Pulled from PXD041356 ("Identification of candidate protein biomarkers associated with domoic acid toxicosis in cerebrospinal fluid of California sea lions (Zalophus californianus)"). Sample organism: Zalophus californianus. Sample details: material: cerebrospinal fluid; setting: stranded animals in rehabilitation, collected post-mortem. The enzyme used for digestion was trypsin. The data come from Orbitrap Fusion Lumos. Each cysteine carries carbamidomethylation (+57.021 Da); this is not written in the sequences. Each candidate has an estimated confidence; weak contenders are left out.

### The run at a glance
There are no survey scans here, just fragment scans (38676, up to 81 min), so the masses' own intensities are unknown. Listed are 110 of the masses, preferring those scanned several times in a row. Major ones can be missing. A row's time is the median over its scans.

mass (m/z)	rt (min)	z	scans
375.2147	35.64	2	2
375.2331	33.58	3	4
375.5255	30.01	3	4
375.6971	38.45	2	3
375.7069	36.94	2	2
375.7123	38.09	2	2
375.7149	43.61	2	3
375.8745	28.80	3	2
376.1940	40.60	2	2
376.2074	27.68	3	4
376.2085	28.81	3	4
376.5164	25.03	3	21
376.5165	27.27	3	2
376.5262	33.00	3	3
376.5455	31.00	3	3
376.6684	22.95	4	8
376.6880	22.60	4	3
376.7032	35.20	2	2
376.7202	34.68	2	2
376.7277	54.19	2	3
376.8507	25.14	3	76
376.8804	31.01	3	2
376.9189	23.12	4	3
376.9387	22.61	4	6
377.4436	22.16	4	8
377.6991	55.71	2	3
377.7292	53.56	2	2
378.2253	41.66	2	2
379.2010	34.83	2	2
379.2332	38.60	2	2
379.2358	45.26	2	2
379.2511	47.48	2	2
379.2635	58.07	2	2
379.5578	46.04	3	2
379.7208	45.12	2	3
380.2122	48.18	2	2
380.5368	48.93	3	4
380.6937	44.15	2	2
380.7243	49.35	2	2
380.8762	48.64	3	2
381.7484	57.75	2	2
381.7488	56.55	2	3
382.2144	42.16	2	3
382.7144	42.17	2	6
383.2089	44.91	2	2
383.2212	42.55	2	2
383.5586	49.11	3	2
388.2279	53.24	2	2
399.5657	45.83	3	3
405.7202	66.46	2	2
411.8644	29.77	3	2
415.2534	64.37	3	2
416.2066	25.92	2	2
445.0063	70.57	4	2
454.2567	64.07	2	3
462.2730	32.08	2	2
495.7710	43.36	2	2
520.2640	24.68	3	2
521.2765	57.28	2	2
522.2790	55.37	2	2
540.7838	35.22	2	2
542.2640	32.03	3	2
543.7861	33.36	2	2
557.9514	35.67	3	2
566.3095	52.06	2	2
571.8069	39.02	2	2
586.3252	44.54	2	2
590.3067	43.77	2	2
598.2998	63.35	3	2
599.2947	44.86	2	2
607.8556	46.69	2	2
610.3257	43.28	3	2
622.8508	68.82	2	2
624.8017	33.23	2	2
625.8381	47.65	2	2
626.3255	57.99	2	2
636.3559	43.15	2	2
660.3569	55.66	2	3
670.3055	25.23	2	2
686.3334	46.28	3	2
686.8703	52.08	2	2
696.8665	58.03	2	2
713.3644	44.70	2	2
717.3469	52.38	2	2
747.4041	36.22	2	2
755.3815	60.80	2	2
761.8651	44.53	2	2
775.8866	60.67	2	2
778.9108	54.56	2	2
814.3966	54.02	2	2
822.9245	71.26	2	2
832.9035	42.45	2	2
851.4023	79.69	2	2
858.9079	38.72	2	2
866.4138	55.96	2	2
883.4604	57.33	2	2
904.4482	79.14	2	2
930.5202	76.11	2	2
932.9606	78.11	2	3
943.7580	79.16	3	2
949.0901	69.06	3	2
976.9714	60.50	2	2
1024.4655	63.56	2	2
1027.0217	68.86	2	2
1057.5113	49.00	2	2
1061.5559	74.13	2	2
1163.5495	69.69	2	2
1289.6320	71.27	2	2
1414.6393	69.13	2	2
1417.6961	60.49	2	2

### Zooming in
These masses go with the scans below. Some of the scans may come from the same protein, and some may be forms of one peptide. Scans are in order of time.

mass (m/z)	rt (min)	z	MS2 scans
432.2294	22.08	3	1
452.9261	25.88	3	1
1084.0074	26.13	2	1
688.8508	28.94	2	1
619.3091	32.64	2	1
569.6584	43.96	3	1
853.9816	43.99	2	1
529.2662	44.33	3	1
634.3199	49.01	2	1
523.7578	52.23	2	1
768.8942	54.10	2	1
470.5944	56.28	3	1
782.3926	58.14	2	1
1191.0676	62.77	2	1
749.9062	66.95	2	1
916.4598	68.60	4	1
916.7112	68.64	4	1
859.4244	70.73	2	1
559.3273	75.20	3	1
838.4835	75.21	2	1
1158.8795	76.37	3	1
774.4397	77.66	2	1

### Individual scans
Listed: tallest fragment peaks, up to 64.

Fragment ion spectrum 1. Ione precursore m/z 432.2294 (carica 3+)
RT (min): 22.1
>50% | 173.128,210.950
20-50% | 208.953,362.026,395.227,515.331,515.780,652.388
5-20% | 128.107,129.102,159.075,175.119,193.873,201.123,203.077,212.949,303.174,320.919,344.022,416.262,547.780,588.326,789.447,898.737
Top candidate: TVSAM[Oxidation]HHVLQR [very high, 99%]
Protein: Pyridoxal kinase (PDXK, A0A6J2C6R2)
What each peak is: 159.08 int. SA, 173.13 a2, 175.12 y1, 201.12 b2, 303.17 y2, 395.23 y6++, 416.26 y3, 515.33 y4, 515.78 y9-CH4SO++, 547.78 y9++, 652.39 y5, 789.45 y6

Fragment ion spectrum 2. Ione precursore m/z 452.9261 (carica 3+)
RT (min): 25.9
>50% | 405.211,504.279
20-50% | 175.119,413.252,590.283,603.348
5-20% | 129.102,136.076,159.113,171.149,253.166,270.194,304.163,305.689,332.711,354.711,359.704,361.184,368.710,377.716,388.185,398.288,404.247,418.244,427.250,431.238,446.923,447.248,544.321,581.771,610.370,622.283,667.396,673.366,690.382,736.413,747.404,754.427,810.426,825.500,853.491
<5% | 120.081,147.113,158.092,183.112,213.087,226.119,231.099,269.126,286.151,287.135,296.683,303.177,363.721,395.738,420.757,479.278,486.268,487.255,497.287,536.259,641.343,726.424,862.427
Top candidate: IRKPDGSVVTER [very high, 99%]
Protein: Pyridoxal kinase (PDXK, A0A6J2C6R2)
What each peak is: 158.09 y1-NH3, 175.12 y1, 213.09 int. PD, 231.10 int. TE, 253.17 b2-NH3, 270.19 b2, 286.15 y2-H2O, 287.14 y2-NH3, 296.68 b5-H2O++, 304.16 y2, 305.69 b5++, 368.71 b7-H2O++, 377.72 b7++, 388.19 y3-NH3, 398.29 b3, 405.21 y3, 418.24 b8-H2O++, 427.25 b8++, 446.92 prec-H2O+++, 447.25 prec-NH3+++, 486.27 y4-H2O, 487.26 y4-NH3, 497.29 int. RKPD, 504.28 y4, 603.35 y5, 610.37 b5, 667.40 b6, 690.38 y6, 726.42 a7, 736.41 b7-H2O, 747.40 y7, 754.43 b7, 825.50 a8, 853.49 b8, 862.43 y8
Probable second peptide in the scan: IGDNM[Oxidation]HELQQR, 3+, precursor 452.88. Ions: 303.18 y2, 431.24 y3, 544.32 y4, 673.37 y5, 810.43 y6

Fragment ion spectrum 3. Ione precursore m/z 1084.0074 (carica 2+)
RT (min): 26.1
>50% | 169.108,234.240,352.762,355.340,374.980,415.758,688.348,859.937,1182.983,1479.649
Top candidate: LTEVMGGGWQQEQFEHYK [very low, 25%]; or none of these [moderate, 75%]
Protein: Switch-associated protein 70 (SWAP70, A0A6J2BXI0), if the peptide is right
What each peak is: 1479.65 y11

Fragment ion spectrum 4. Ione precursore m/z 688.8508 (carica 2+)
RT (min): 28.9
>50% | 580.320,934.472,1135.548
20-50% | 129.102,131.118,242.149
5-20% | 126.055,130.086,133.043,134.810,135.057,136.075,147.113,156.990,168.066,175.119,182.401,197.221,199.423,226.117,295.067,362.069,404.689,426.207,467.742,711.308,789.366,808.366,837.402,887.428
Top candidate: LQGGSPQEPPNPR [moderate, 80%]; or none of these [very low, 20%]
Protein: Kinesin light chain (KLC2, A0A6J2BX56), if the peptide is right
What each peak is: 175.12 y1, 226.12 int. PQ, 242.15 b2, 467.74 y8++, 580.32 y5, 934.47 y8, 1135.55 y11

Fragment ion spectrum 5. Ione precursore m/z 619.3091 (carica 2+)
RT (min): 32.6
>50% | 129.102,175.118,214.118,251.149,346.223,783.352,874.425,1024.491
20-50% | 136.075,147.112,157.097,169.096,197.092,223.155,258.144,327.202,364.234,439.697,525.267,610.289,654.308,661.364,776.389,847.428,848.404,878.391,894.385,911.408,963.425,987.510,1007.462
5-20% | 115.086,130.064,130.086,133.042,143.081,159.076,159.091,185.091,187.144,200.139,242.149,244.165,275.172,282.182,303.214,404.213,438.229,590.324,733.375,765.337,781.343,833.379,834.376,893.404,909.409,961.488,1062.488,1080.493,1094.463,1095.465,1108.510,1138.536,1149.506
Top candidate: VNLQEESYQK [very high, 99%]
Protein: Phosphodiesterase (PDE4B, A0A6J2F2X2)
What each peak is: 129.10 y1-H2O, 130.09 y1-NH3, 136.08 immonium Y, 147.11 y1, 197.09 b2-NH3, 214.12 b2, 258.14 y2-NH3, 275.17 y2, 327.20 b3, 438.23 y3, 525.27 y4, 654.31 y5, 765.34 y6-H2O, 783.35 y6, 893.40 y7-H2O, 894.39 y7-NH3, 911.41 y7, 1007.46 y8-NH3, 1024.49 y8, 1138.54 y9

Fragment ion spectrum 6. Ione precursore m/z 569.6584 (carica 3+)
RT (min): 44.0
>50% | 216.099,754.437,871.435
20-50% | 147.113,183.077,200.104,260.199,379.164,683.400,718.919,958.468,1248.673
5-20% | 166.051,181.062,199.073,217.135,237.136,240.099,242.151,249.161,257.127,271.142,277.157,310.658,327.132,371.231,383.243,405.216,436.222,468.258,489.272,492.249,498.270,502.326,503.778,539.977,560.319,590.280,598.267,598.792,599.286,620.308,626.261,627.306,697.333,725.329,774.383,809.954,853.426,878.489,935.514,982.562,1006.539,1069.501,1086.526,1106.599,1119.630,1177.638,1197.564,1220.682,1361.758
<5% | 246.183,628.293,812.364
Top candidate: AQAAGGLRPSPAQLELK [very high, 99%]
Protein: Pyridoxal kinase (PDXK, A0A6J2C6R2)
What each peak is: 147.11 y1, 183.08 b2-NH3, 200.10 b2, 257.13 int. AAGG, 260.20 y2, 271.14 b3, 371.23 y3-H2O, 502.33 y4, 503.78 b11++, 683.40 y13++, 718.92 y14++, 754.44 y15++, 809.95 y16-NH3++, 982.56 y9, 1006.54 b11

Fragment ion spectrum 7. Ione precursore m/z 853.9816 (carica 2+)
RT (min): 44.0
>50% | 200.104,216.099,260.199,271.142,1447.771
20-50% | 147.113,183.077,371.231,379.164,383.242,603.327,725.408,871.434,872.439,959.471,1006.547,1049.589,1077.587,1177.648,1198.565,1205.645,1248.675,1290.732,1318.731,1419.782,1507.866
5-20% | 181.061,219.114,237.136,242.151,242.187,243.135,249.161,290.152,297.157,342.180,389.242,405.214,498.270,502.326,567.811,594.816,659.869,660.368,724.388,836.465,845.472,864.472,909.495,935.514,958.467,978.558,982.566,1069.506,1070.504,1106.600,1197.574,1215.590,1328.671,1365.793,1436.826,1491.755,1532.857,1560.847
Same neutral mass as scan 6, at another charge and at about the same time. The peaks in common include scan 6's b2, b3, b11, y1, y2, y4 and y9.
Top candidate: AQAAGGLRPSPAQLELK [very high, 99%]
Protein: Pyridoxal kinase (PDXK, A0A6J2C6R2)
What each peak is: 147.11 y1, 183.08 b2-NH3, 200.10 b2, 242.15 int. QL, 242.19 y2-H2O, 243.14 int. LE, 260.20 y2, 271.14 b3, 297.16 int. PAQ, 342.18 b4, 371.23 y3-H2O, 389.24 y3, 502.33 y4, 594.82 b13-NH3++, 603.33 b13++, 659.87 b14++, 660.37 b14++ iso1, 724.39 b15++, 725.41 b8, 845.47 prec-NH3++, 909.50 b10, 978.56 a11, 982.57 y9, 1006.55 b11, 1049.59 a12, 1077.59 b12, 1177.65 a13, 1205.65 b13, 1290.73 a14, 1318.73 b14, 1365.79 y13, 1419.78 a15, 1436.83 y14, 1447.77 b15, 1507.87 y15, 1532.86 a16, 1560.85 b16

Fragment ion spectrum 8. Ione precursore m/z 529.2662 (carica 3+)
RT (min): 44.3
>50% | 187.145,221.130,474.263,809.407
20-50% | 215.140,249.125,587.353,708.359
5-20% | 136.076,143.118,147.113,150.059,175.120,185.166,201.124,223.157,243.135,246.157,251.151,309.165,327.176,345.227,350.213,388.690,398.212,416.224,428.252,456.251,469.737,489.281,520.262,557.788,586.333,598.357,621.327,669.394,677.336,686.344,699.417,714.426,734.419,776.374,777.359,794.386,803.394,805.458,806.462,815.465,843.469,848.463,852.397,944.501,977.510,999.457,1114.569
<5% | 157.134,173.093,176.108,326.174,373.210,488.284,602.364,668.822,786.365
Top candidate: TLEQHENFIEVAR [high, 90%]
Protein: Ankyrin-1 (ANK1, A0A6J2DGM0)
What each peak is: 175.12 y1, 187.15 a2, 215.14 b2, 246.16 y2, 326.17 b3-H2O, 345.23 y3, 416.22 y7-NH3++, 557.79 y9++, 587.35 y5, 677.34 y11-H2O++, 686.34 y11++, 734.42 y6, 848.46 y7, 852.40 b7, 977.51 y8, 999.46 b8, 1114.57 y9

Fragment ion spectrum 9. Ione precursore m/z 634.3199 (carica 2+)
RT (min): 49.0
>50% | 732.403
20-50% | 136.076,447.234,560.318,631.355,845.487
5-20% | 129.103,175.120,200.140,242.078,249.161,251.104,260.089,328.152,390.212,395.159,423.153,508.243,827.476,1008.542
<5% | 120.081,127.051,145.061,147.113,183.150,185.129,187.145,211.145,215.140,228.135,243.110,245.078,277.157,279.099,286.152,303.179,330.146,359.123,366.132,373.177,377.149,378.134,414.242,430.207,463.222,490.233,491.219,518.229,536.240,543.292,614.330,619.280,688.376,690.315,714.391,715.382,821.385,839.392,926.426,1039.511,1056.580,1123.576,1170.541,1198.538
Top candidate: GSDYLTALGSQR [very high, 99%]
Protein: Pyridoxal kinase (PDXK, A0A6J2C6R2)
What each peak is: 127.05 b2-H2O, 136.08 immonium Y, 145.06 b2, 175.12 y1, 185.13 int. AL, 187.15 int. LT-CO, 215.14 int. LT, 242.08 b3-H2O, 249.16 int. YL-CO, 251.10 int. DY-CO, 260.09 b3, 277.16 int. YL, 279.10 int. DY, 286.15 y2-NH3, 303.18 y2, 366.13 int. SDY, 390.21 y3, 395.16 a4, 414.24 y8-H2O++, 423.15 b4, 430.21 y4-NH3, 447.23 y4, 508.24 a5, 518.23 b5-H2O, 536.24 b5, 543.29 y5-NH3, 560.32 y5, 614.33 y6-NH3, 619.28 b6-H2O, 631.36 y6, 690.32 b7-H2O, 714.39 y7-H2O, 715.38 y7-NH3, 732.40 y7, 827.48 y8-H2O, 845.49 y8, 1008.54 y9, 1123.58 y10

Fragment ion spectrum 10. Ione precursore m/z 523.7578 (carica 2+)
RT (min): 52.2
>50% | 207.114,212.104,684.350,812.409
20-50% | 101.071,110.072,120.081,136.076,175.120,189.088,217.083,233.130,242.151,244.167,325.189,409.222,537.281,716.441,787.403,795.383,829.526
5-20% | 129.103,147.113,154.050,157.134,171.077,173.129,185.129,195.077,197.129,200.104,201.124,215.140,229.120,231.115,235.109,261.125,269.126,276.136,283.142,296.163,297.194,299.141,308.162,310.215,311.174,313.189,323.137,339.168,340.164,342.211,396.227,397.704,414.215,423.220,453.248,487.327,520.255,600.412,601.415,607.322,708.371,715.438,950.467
Top candidate: SFQFQSFR [high, 90%]
Protein: Ankyrin-1 (ANK1, A0A6J2DGM0)
What each peak is: 101.07 immonium Q, 120.08 immonium F, 175.12 y1, 207.11 a2, 235.11 b2, 397.70 y6-H2O++, 409.22 y3, 520.26 y4-NH3, 537.28 y4, 684.35 y5, 795.38 y6-NH3, 812.41 y6

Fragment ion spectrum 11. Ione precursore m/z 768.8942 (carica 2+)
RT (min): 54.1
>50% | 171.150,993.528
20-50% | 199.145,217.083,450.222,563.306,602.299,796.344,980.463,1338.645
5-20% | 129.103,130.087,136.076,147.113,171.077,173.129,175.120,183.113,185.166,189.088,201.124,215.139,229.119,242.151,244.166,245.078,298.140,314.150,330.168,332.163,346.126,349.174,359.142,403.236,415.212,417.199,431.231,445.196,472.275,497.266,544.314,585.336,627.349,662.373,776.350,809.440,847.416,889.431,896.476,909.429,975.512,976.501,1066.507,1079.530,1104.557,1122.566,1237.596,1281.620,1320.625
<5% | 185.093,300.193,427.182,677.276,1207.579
Top candidate: VVTDEPSFVLTSDK [very high, 99%]
Protein: Ankyrin-1 (ANK1, A0A6J2DGM0)
What each peak is: 129.10 y1-H2O, 130.09 y1-NH3, 147.11 y1, 171.08 int. TS-H2O, 171.15 a2, 173.13 int. VT-CO, 183.11 int. VT-H2O, 185.09 int. PS, 189.09 int. TS, 199.15 b2, 201.12 int. VT, 215.14 int. LT, 217.08 int. TD, 245.08 int. DE, 300.19 b3, 314.15 int. PSF-H2O, 332.16 int. PSF, 346.13 int. TDE, 349.17 y3, 417.20 int. LTSD, 431.23 int. PSFV, 445.20 int. VTDE, 450.22 y4, 497.27 y9++, 544.31 int. PSFVL, 563.31 y5, 662.37 y6, 809.44 y7, 896.48 y8, 975.51 y9-H2O, 976.50 y9-NH3, 993.53 y9, 1104.56 y10-H2O, 1122.57 y10, 1237.60 y11, 1320.63 y12-H2O, 1338.65 y12

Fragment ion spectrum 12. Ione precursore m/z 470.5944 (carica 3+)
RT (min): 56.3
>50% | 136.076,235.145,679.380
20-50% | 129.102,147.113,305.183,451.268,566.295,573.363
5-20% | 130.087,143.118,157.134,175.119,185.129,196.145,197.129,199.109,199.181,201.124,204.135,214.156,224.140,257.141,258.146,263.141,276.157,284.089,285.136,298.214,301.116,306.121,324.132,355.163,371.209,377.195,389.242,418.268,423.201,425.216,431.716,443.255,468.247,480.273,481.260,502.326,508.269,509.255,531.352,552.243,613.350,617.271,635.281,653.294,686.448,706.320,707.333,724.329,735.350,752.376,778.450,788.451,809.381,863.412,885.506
Top candidate: EGHVETALALLEK [very high, 99%]
Protein: Ankyrin-1 (ANK1, A0A6J2DGM0)
What each peak is: 129.10 y1-H2O, 130.09 y1-NH3, 147.11 y1, 258.15 y2-H2O, 276.16 y2, 298.21 int. LAL, 306.12 b3-H2O, 324.13 b3, 389.24 y3, 423.20 b4, 502.33 y4, 552.24 b5, 573.36 y5, 635.28 b6-H2O, 653.29 b6, 686.45 y6, 706.32 b7-H2O, 724.33 b7
Probable second peptide in the scan: QLFHPEQLITGK, 3+, precursor 470.93. Ions: 204.14 y2, 305.18 y3, 418.27 y4, 531.35 y5, 752.38 b6, 788.45 y7, 885.51 y8

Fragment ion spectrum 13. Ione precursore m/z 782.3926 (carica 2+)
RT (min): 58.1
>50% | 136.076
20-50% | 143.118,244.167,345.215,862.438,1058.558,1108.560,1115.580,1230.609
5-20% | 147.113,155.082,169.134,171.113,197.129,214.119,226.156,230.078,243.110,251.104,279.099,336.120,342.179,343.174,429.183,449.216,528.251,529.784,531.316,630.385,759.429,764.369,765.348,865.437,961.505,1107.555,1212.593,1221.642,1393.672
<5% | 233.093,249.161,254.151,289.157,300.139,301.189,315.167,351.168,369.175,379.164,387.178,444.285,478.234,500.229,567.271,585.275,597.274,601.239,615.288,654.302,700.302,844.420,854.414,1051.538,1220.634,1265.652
Top candidate: unknown

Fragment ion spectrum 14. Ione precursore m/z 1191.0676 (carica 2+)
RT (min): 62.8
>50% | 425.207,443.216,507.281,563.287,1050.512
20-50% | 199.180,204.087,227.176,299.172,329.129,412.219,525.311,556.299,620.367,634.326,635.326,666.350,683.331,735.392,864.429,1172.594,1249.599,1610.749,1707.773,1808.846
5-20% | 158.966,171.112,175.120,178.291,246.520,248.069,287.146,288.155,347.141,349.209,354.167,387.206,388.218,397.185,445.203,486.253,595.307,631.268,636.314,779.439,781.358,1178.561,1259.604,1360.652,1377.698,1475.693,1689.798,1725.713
Top candidate: LLCSVTGGTDQAQWEDITGTTK [very high, 99%]
Protein: Ankyrin-1 (ANK1, A0A6J2DGM0)
What each peak is: 199.18 a2, 227.18 b2, 288.16 int. SVT, 329.13 int. CSV-H2O, 347.14 int. CSV, 349.21 y3, 387.21 b3, 388.22 y4-H2O, 507.28 y5, 620.37 y6, 735.39 y7, 864.43 y8, 1050.51 y9, 1178.56 y10, 1249.60 y11, 1360.65 y12-NH3, 1475.69 y13-NH3, 1689.80 y16-H2O, 1707.77 y16, 1808.85 y17

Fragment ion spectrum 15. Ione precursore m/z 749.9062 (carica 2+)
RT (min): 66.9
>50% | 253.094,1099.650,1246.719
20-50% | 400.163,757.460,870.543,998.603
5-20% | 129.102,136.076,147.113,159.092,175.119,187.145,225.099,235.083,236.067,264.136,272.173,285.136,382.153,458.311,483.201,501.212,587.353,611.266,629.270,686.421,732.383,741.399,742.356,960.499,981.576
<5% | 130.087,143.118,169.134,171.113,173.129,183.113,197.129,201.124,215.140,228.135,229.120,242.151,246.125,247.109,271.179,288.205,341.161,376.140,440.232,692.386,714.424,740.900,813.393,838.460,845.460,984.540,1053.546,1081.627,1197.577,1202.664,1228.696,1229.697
Top candidate: DHFTQLAVEAVLR [very high, 99%]
Protein: T-complex protein 1 subunit beta (CCT2, A0A6J2CZR3)
What each peak is: 143.12 int. AV-CO, 171.11 int. AV, 175.12 y1, 201.12 int. VE-CO, 225.10 a2, 229.12 int. VE, 235.08 b2-H2O, 242.15 int. QL, 253.09 b2, 271.18 y2-NH3, 285.14 int. HF, 288.21 y2, 382.15 b3-H2O, 400.16 b3, 458.31 y4, 483.20 b4-H2O, 501.21 b4, 587.35 y5, 629.27 b5, 686.42 y6, 740.90 prec-H2O++, 741.40 prec-NH3++, 742.36 b6, 757.46 y7, 813.39 b7, 870.54 y8, 981.58 y9-NH3, 998.60 y9, 1099.65 y10, 1229.70 y11-NH3, 1246.72 y11

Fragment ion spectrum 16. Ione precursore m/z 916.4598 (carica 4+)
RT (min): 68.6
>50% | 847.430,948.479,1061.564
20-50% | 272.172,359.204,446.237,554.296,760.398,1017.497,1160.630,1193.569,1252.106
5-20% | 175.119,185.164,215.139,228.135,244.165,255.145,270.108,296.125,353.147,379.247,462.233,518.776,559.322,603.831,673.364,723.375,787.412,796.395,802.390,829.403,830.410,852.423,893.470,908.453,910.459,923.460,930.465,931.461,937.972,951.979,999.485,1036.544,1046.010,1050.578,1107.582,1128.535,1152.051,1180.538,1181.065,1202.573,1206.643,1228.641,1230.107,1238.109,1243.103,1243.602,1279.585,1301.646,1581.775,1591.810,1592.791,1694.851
Top candidate: KIHSQEEALAVMDELHAMGPDTVVITSSNLSSPR [very high, 99%]
Protein: Pyridoxal kinase (PDXK, A0A6J2C6R2)
What each peak is: 175.12 y1, 215.14 int. IT, 228.14 int. NL, 255.15 y2-NH3, 270.11 int. GPD, 272.17 y2, 359.20 y3, 379.25 b3, 446.24 y4, 462.23 b8++, 518.78 b9++, 554.30 b10++, 559.32 y5, 603.83 b11++, 673.36 y6, 723.38 b6, 760.40 y7, 830.41 y8-NH3, 847.43 y8, 852.42 b7, 923.46 b8, 930.47 y9-H2O, 931.46 y9-NH3, 948.48 y9, 951.98 b17++, 1017.50 b18++, 1036.54 b9, 1046.01 b19++, 1061.56 y10, 1107.58 b10, 1152.05 b21++, 1160.63 y11, 1193.57 b22-H2O++, 1202.57 b22++, 1206.64 b11, 1243.10 b23-H2O++, 1243.60 b23-NH3++, 1252.11 b23++, 1301.65 b24++, 1581.78 b14, 1694.85 b15

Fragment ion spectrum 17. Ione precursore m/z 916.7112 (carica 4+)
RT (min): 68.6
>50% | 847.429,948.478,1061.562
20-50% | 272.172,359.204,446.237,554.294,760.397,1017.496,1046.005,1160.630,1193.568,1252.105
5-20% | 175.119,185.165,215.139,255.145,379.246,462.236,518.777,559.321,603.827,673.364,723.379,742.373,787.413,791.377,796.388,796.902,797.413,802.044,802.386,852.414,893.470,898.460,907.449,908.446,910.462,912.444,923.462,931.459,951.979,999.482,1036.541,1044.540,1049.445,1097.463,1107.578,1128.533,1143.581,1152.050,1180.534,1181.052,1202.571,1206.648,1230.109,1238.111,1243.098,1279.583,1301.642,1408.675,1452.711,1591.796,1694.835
Top candidate: KIHSQEEALAVMDELHAMGPDTVVITSSNLSSPR picked at isotope +1 [very high, 99%]
Protein: Pyridoxal kinase (PDXK, A0A6J2C6R2)
What each peak is: 175.12 y1, 215.14 int. IT, 255.15 y2-NH3, 272.17 y2, 359.20 y3, 379.25 b3, 446.24 y4, 462.24 b8++, 518.78 b9++, 554.29 b10++, 559.32 y5, 603.83 b11++, 673.36 y6, 723.38 b6, 760.40 y7, 791.38 b14++, 802.04 b22+++, 847.43 y8, 852.41 b7, 907.45 b16-H2O++, 923.46 b8, 931.46 y9-NH3, 948.48 y9, 951.98 b17++, 1017.50 b18++, 1036.54 b9, 1044.54 y10-NH3, 1046.01 b19++, 1061.56 y10, 1107.58 b10, 1152.05 b21++, 1160.63 y11, 1193.57 b22-H2O++, 1202.57 b22++, 1206.65 b11, 1243.10 b23-H2O++, 1252.11 b23++, 1301.64 b24++, 1452.71 b13, 1694.84 b15

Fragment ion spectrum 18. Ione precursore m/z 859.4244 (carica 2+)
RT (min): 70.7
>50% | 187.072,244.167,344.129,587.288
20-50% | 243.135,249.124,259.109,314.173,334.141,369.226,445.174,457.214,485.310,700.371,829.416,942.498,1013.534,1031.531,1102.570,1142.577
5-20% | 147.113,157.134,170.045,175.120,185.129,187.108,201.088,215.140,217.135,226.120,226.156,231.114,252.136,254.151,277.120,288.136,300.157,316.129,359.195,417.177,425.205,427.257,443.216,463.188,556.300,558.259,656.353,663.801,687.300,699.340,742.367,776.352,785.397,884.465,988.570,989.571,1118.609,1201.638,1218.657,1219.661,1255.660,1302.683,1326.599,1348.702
Top candidate: EFGEIEAIELPMDPK [very high, 99%]
Protein: Heterogeneous nuclear ribonucleoprotein A/B (HNRNPAB, A0A6J2E361)
What each peak is: 147.11 y1, 157.13 int. AI-CO, 185.13 int. AI, 187.07 int. GE, 201.09 int. EA, 215.14 int. EI-CO, 226.16 y2-H2O, 243.14 int. EI, 244.17 y2, 249.12 a2, 259.11 b2-H2O, 277.12 b2, 300.16 int. GEI, 314.17 int. IEA, 316.13 b3-H2O, 334.14 b3, 344.13 int. PMD, 359.20 y3, 427.26 int. IEAI, 443.22 int. EIEA, 445.17 b4-H2O, 457.21 int. LPMD, 463.19 b4, 558.26 b5-H2O, 587.29 y5, 687.30 b6-H2O, 700.37 y6, 776.35 b7, 829.42 y7, 942.50 y8, 1013.53 y9, 1142.58 y10, 1255.66 y11
Probable second peptide in the scan: DVSDTVAFVEWTPPR, 2+, precursor 859.92. Ions: 175.12 y1, 369.23 y3, 656.35 y5, 785.40 y6, 884.47 y7, 1031.53 y8, 1102.57 y9, 1201.64 y10, 1302.68 y11

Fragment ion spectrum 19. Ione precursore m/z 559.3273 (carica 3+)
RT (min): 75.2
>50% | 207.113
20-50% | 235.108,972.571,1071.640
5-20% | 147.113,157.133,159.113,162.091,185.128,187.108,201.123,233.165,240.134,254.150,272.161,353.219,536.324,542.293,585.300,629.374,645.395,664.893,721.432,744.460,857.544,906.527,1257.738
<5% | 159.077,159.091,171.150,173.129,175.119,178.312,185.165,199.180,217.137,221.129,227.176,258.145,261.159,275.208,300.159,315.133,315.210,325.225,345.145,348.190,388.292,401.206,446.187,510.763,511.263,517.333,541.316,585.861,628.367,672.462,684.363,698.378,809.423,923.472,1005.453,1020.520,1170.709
Top candidate: SFLASVVDIVQELKK [very high, 99%]
Protein: Pyridoxal kinase (PDXK, A0A6J2C6R2)
What each peak is: 147.11 y1, 157.13 int. LA-CO, 159.08 int. AS, 159.11 int. SV-CO, 185.13 int. LA, 187.11 int. SV, 207.11 a2, 233.17 int. FL-CO, 235.11 b2, 240.13 int. ASV-H2O, 254.15 int. LAS-H2O, 258.15 int. ASV, 261.16 int. FL, 272.16 int. LAS, 275.21 y2, 348.19 b3, 388.29 y3, 401.21 int. SVVD, 517.33 y4, 536.32 y9++, 585.86 y10++, 628.37 y5-NH3, 629.37 y11++, 645.40 y5, 664.89 y12++, 721.43 y13++, 744.46 y6, 857.54 y7, 972.57 y8, 1071.64 y9, 1170.71 y10, 1257.74 y11

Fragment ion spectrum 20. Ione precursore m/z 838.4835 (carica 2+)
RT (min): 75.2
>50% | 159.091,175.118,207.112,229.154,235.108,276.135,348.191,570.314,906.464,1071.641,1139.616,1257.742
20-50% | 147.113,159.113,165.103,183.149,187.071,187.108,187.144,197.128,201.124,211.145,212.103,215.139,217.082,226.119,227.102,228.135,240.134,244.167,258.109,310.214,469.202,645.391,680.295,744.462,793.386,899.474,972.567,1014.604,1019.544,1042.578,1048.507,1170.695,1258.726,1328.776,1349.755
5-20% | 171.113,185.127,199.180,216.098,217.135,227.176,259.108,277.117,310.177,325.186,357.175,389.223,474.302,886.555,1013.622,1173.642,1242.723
Same neutral mass as scan 19, at another charge and at about the same time. The peaks in common include scan 19's b2, b3, y1, y5, y6, y8, y9 and y11.
Top candidate: SFLASVVDIVQELKK [high, 90%]
Protein: Pyridoxal kinase (PDXK, A0A6J2C6R2)
What each peak is: 147.11 y1, 207.11 a2, 235.11 b2, 348.19 b3, 357.18 int. VQE, 645.39 y5, 744.46 y6, 972.57 y8, 1071.64 y9, 1257.74 y11, 1328.78 y12

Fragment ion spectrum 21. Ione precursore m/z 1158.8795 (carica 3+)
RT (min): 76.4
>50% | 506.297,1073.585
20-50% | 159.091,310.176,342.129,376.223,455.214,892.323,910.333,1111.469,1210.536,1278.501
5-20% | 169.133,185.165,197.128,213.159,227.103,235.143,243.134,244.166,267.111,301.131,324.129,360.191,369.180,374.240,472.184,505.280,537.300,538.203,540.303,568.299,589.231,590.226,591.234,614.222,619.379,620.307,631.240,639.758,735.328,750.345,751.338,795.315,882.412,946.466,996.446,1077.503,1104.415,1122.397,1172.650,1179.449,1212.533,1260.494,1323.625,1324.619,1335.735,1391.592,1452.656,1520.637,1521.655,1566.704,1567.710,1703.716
Top candidate: LVYVCDPVMGDEWNGQGSMYVPEDLLPVYK picked at isotope +1 [moderate, 75%]; or LVYVCDPVMGDEWN[Deamidated]GQGSMYVPEDLLPVYK [very low, 10%]
A deamidated peptide is hard to tell from a heavier isotope of the unmodified one.
Protein: Pyridoxal kinase (PDXK, A0A6J2C6R2)
What each peak is under the best match: 159.09 immonium W, 185.17 a2, 213.16 b2, 310.18 y2, 342.13 int. PED, 360.19 int. YVP, 376.22 b3, 455.21 int. PEDL, 472.18 int. VCDP, 506.30 y4, 537.30 y9++, 568.30 int. PEDLL, 619.38 y5, 750.35 b6, 946.47 b8, 1073.59 y9, 1077.50 b9, 1172.65 y10, 1335.74 y11

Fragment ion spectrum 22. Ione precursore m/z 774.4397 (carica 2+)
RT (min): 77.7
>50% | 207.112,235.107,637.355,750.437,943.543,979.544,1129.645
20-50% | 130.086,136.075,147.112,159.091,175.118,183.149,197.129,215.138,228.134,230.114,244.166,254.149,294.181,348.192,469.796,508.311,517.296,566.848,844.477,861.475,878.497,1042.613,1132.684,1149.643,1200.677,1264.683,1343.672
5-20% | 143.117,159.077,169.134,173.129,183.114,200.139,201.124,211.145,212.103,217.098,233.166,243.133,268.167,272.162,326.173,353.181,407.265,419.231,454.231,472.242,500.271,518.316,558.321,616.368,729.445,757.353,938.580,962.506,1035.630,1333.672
Against scan 20, the neutral mass is about 128.09 Da lighter. Shared peaks include that scan's b2, b3 and y1. Shifted by that mass: scan 20's y5 to 517.30 (y4 here), y6 to 616.37 (y5 here), y8 to 844.48 (y7 here), y9 to 943.54 (y8 here), y11 to 1129.65 (y10 here).
Top candidate: SFLASVVDIVQELK [very high, 99%]
Protein: Pyridoxal kinase (PDXK, A0A6J2C6R2)
What each peak is: 130.09 y1-NH3, 147.11 y1, 207.11 a2, 217.10 b2-H2O, 235.11 b2, 254.15 int. LAS-H2O, 272.16 int. LAS, 348.19 b3, 419.23 b4, 500.27 y4-NH3, 517.30 y4, 616.37 y5, 729.45 y6, 844.48 y7, 943.54 y8, 1042.61 y9, 1129.65 y10, 1200.68 y11

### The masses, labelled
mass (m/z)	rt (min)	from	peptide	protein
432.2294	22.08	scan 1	TVSAM[Oxidation]HHVLQR	PDXK
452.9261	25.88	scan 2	IRKPDGSVVTER	PDXK
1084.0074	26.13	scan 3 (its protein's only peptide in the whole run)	LTEVMGGGWQQEQFEHYK (only a guess)	SWAP70, if the peptide is right (rests on one peptide)
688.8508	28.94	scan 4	LQGGSPQEPPNPR (uncertain)	KLC2, if the peptide is right
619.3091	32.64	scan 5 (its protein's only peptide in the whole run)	VNLQEESYQK	PDE4B (rests on one peptide)
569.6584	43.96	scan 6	AQAAGGLRPSPAQLELK	PDXK
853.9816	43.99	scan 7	AQAAGGLRPSPAQLELK	PDXK
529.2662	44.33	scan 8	TLEQHENFIEVAR	ANK1
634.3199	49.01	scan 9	GSDYLTALGSQR	PDXK
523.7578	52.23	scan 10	SFQFQSFR	ANK1
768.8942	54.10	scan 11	VVTDEPSFVLTSDK	ANK1
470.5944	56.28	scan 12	EGHVETALALLEK	ANK1
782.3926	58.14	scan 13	unknown	-
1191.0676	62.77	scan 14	LLCSVTGGTDQAQWEDITGTTK	ANK1
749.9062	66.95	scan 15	DHFTQLAVEAVLR	CCT2
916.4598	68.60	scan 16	KIHSQEEALAVMDELHAMGPDTVVITSSNLSSPR	PDXK
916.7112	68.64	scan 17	KIHSQEEALAVMDELHAMGPDTVVITSSNLSSPR picked at isotope +1	PDXK
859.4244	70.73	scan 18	EFGEIEAIELPMDPK	HNRNPAB
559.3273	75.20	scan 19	SFLASVVDIVQELKK	PDXK
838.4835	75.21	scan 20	SFLASVVDIVQELKK	PDXK
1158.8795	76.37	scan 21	LVYVCDPVMGDEWNGQGSMYVPEDLLPVYK picked at isotope +1 (uncertain)	PDXK
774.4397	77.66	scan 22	SFLASVVDIVQELK	PDXK

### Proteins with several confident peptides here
- Scans 1, 2, 6, 7, 9, 16, 17, 19, 20, 21 and 22: 8 peptides of Pyridoxal kinase (PDXK, A0A6J2C6R2). These scans cover residues 89-103, 108-137, 161-218, 259-269 and 276-292 of its 312 residues.
- Scans 8, 10, 11, 12 and 14: 5 peptides of Ankyrin-1 (ANK1, A0A6J2DGM0). These scans cover residues 546-558, 821-834, 1214-1235, 1311-1323 and 1354-1361 of its 1943 residues.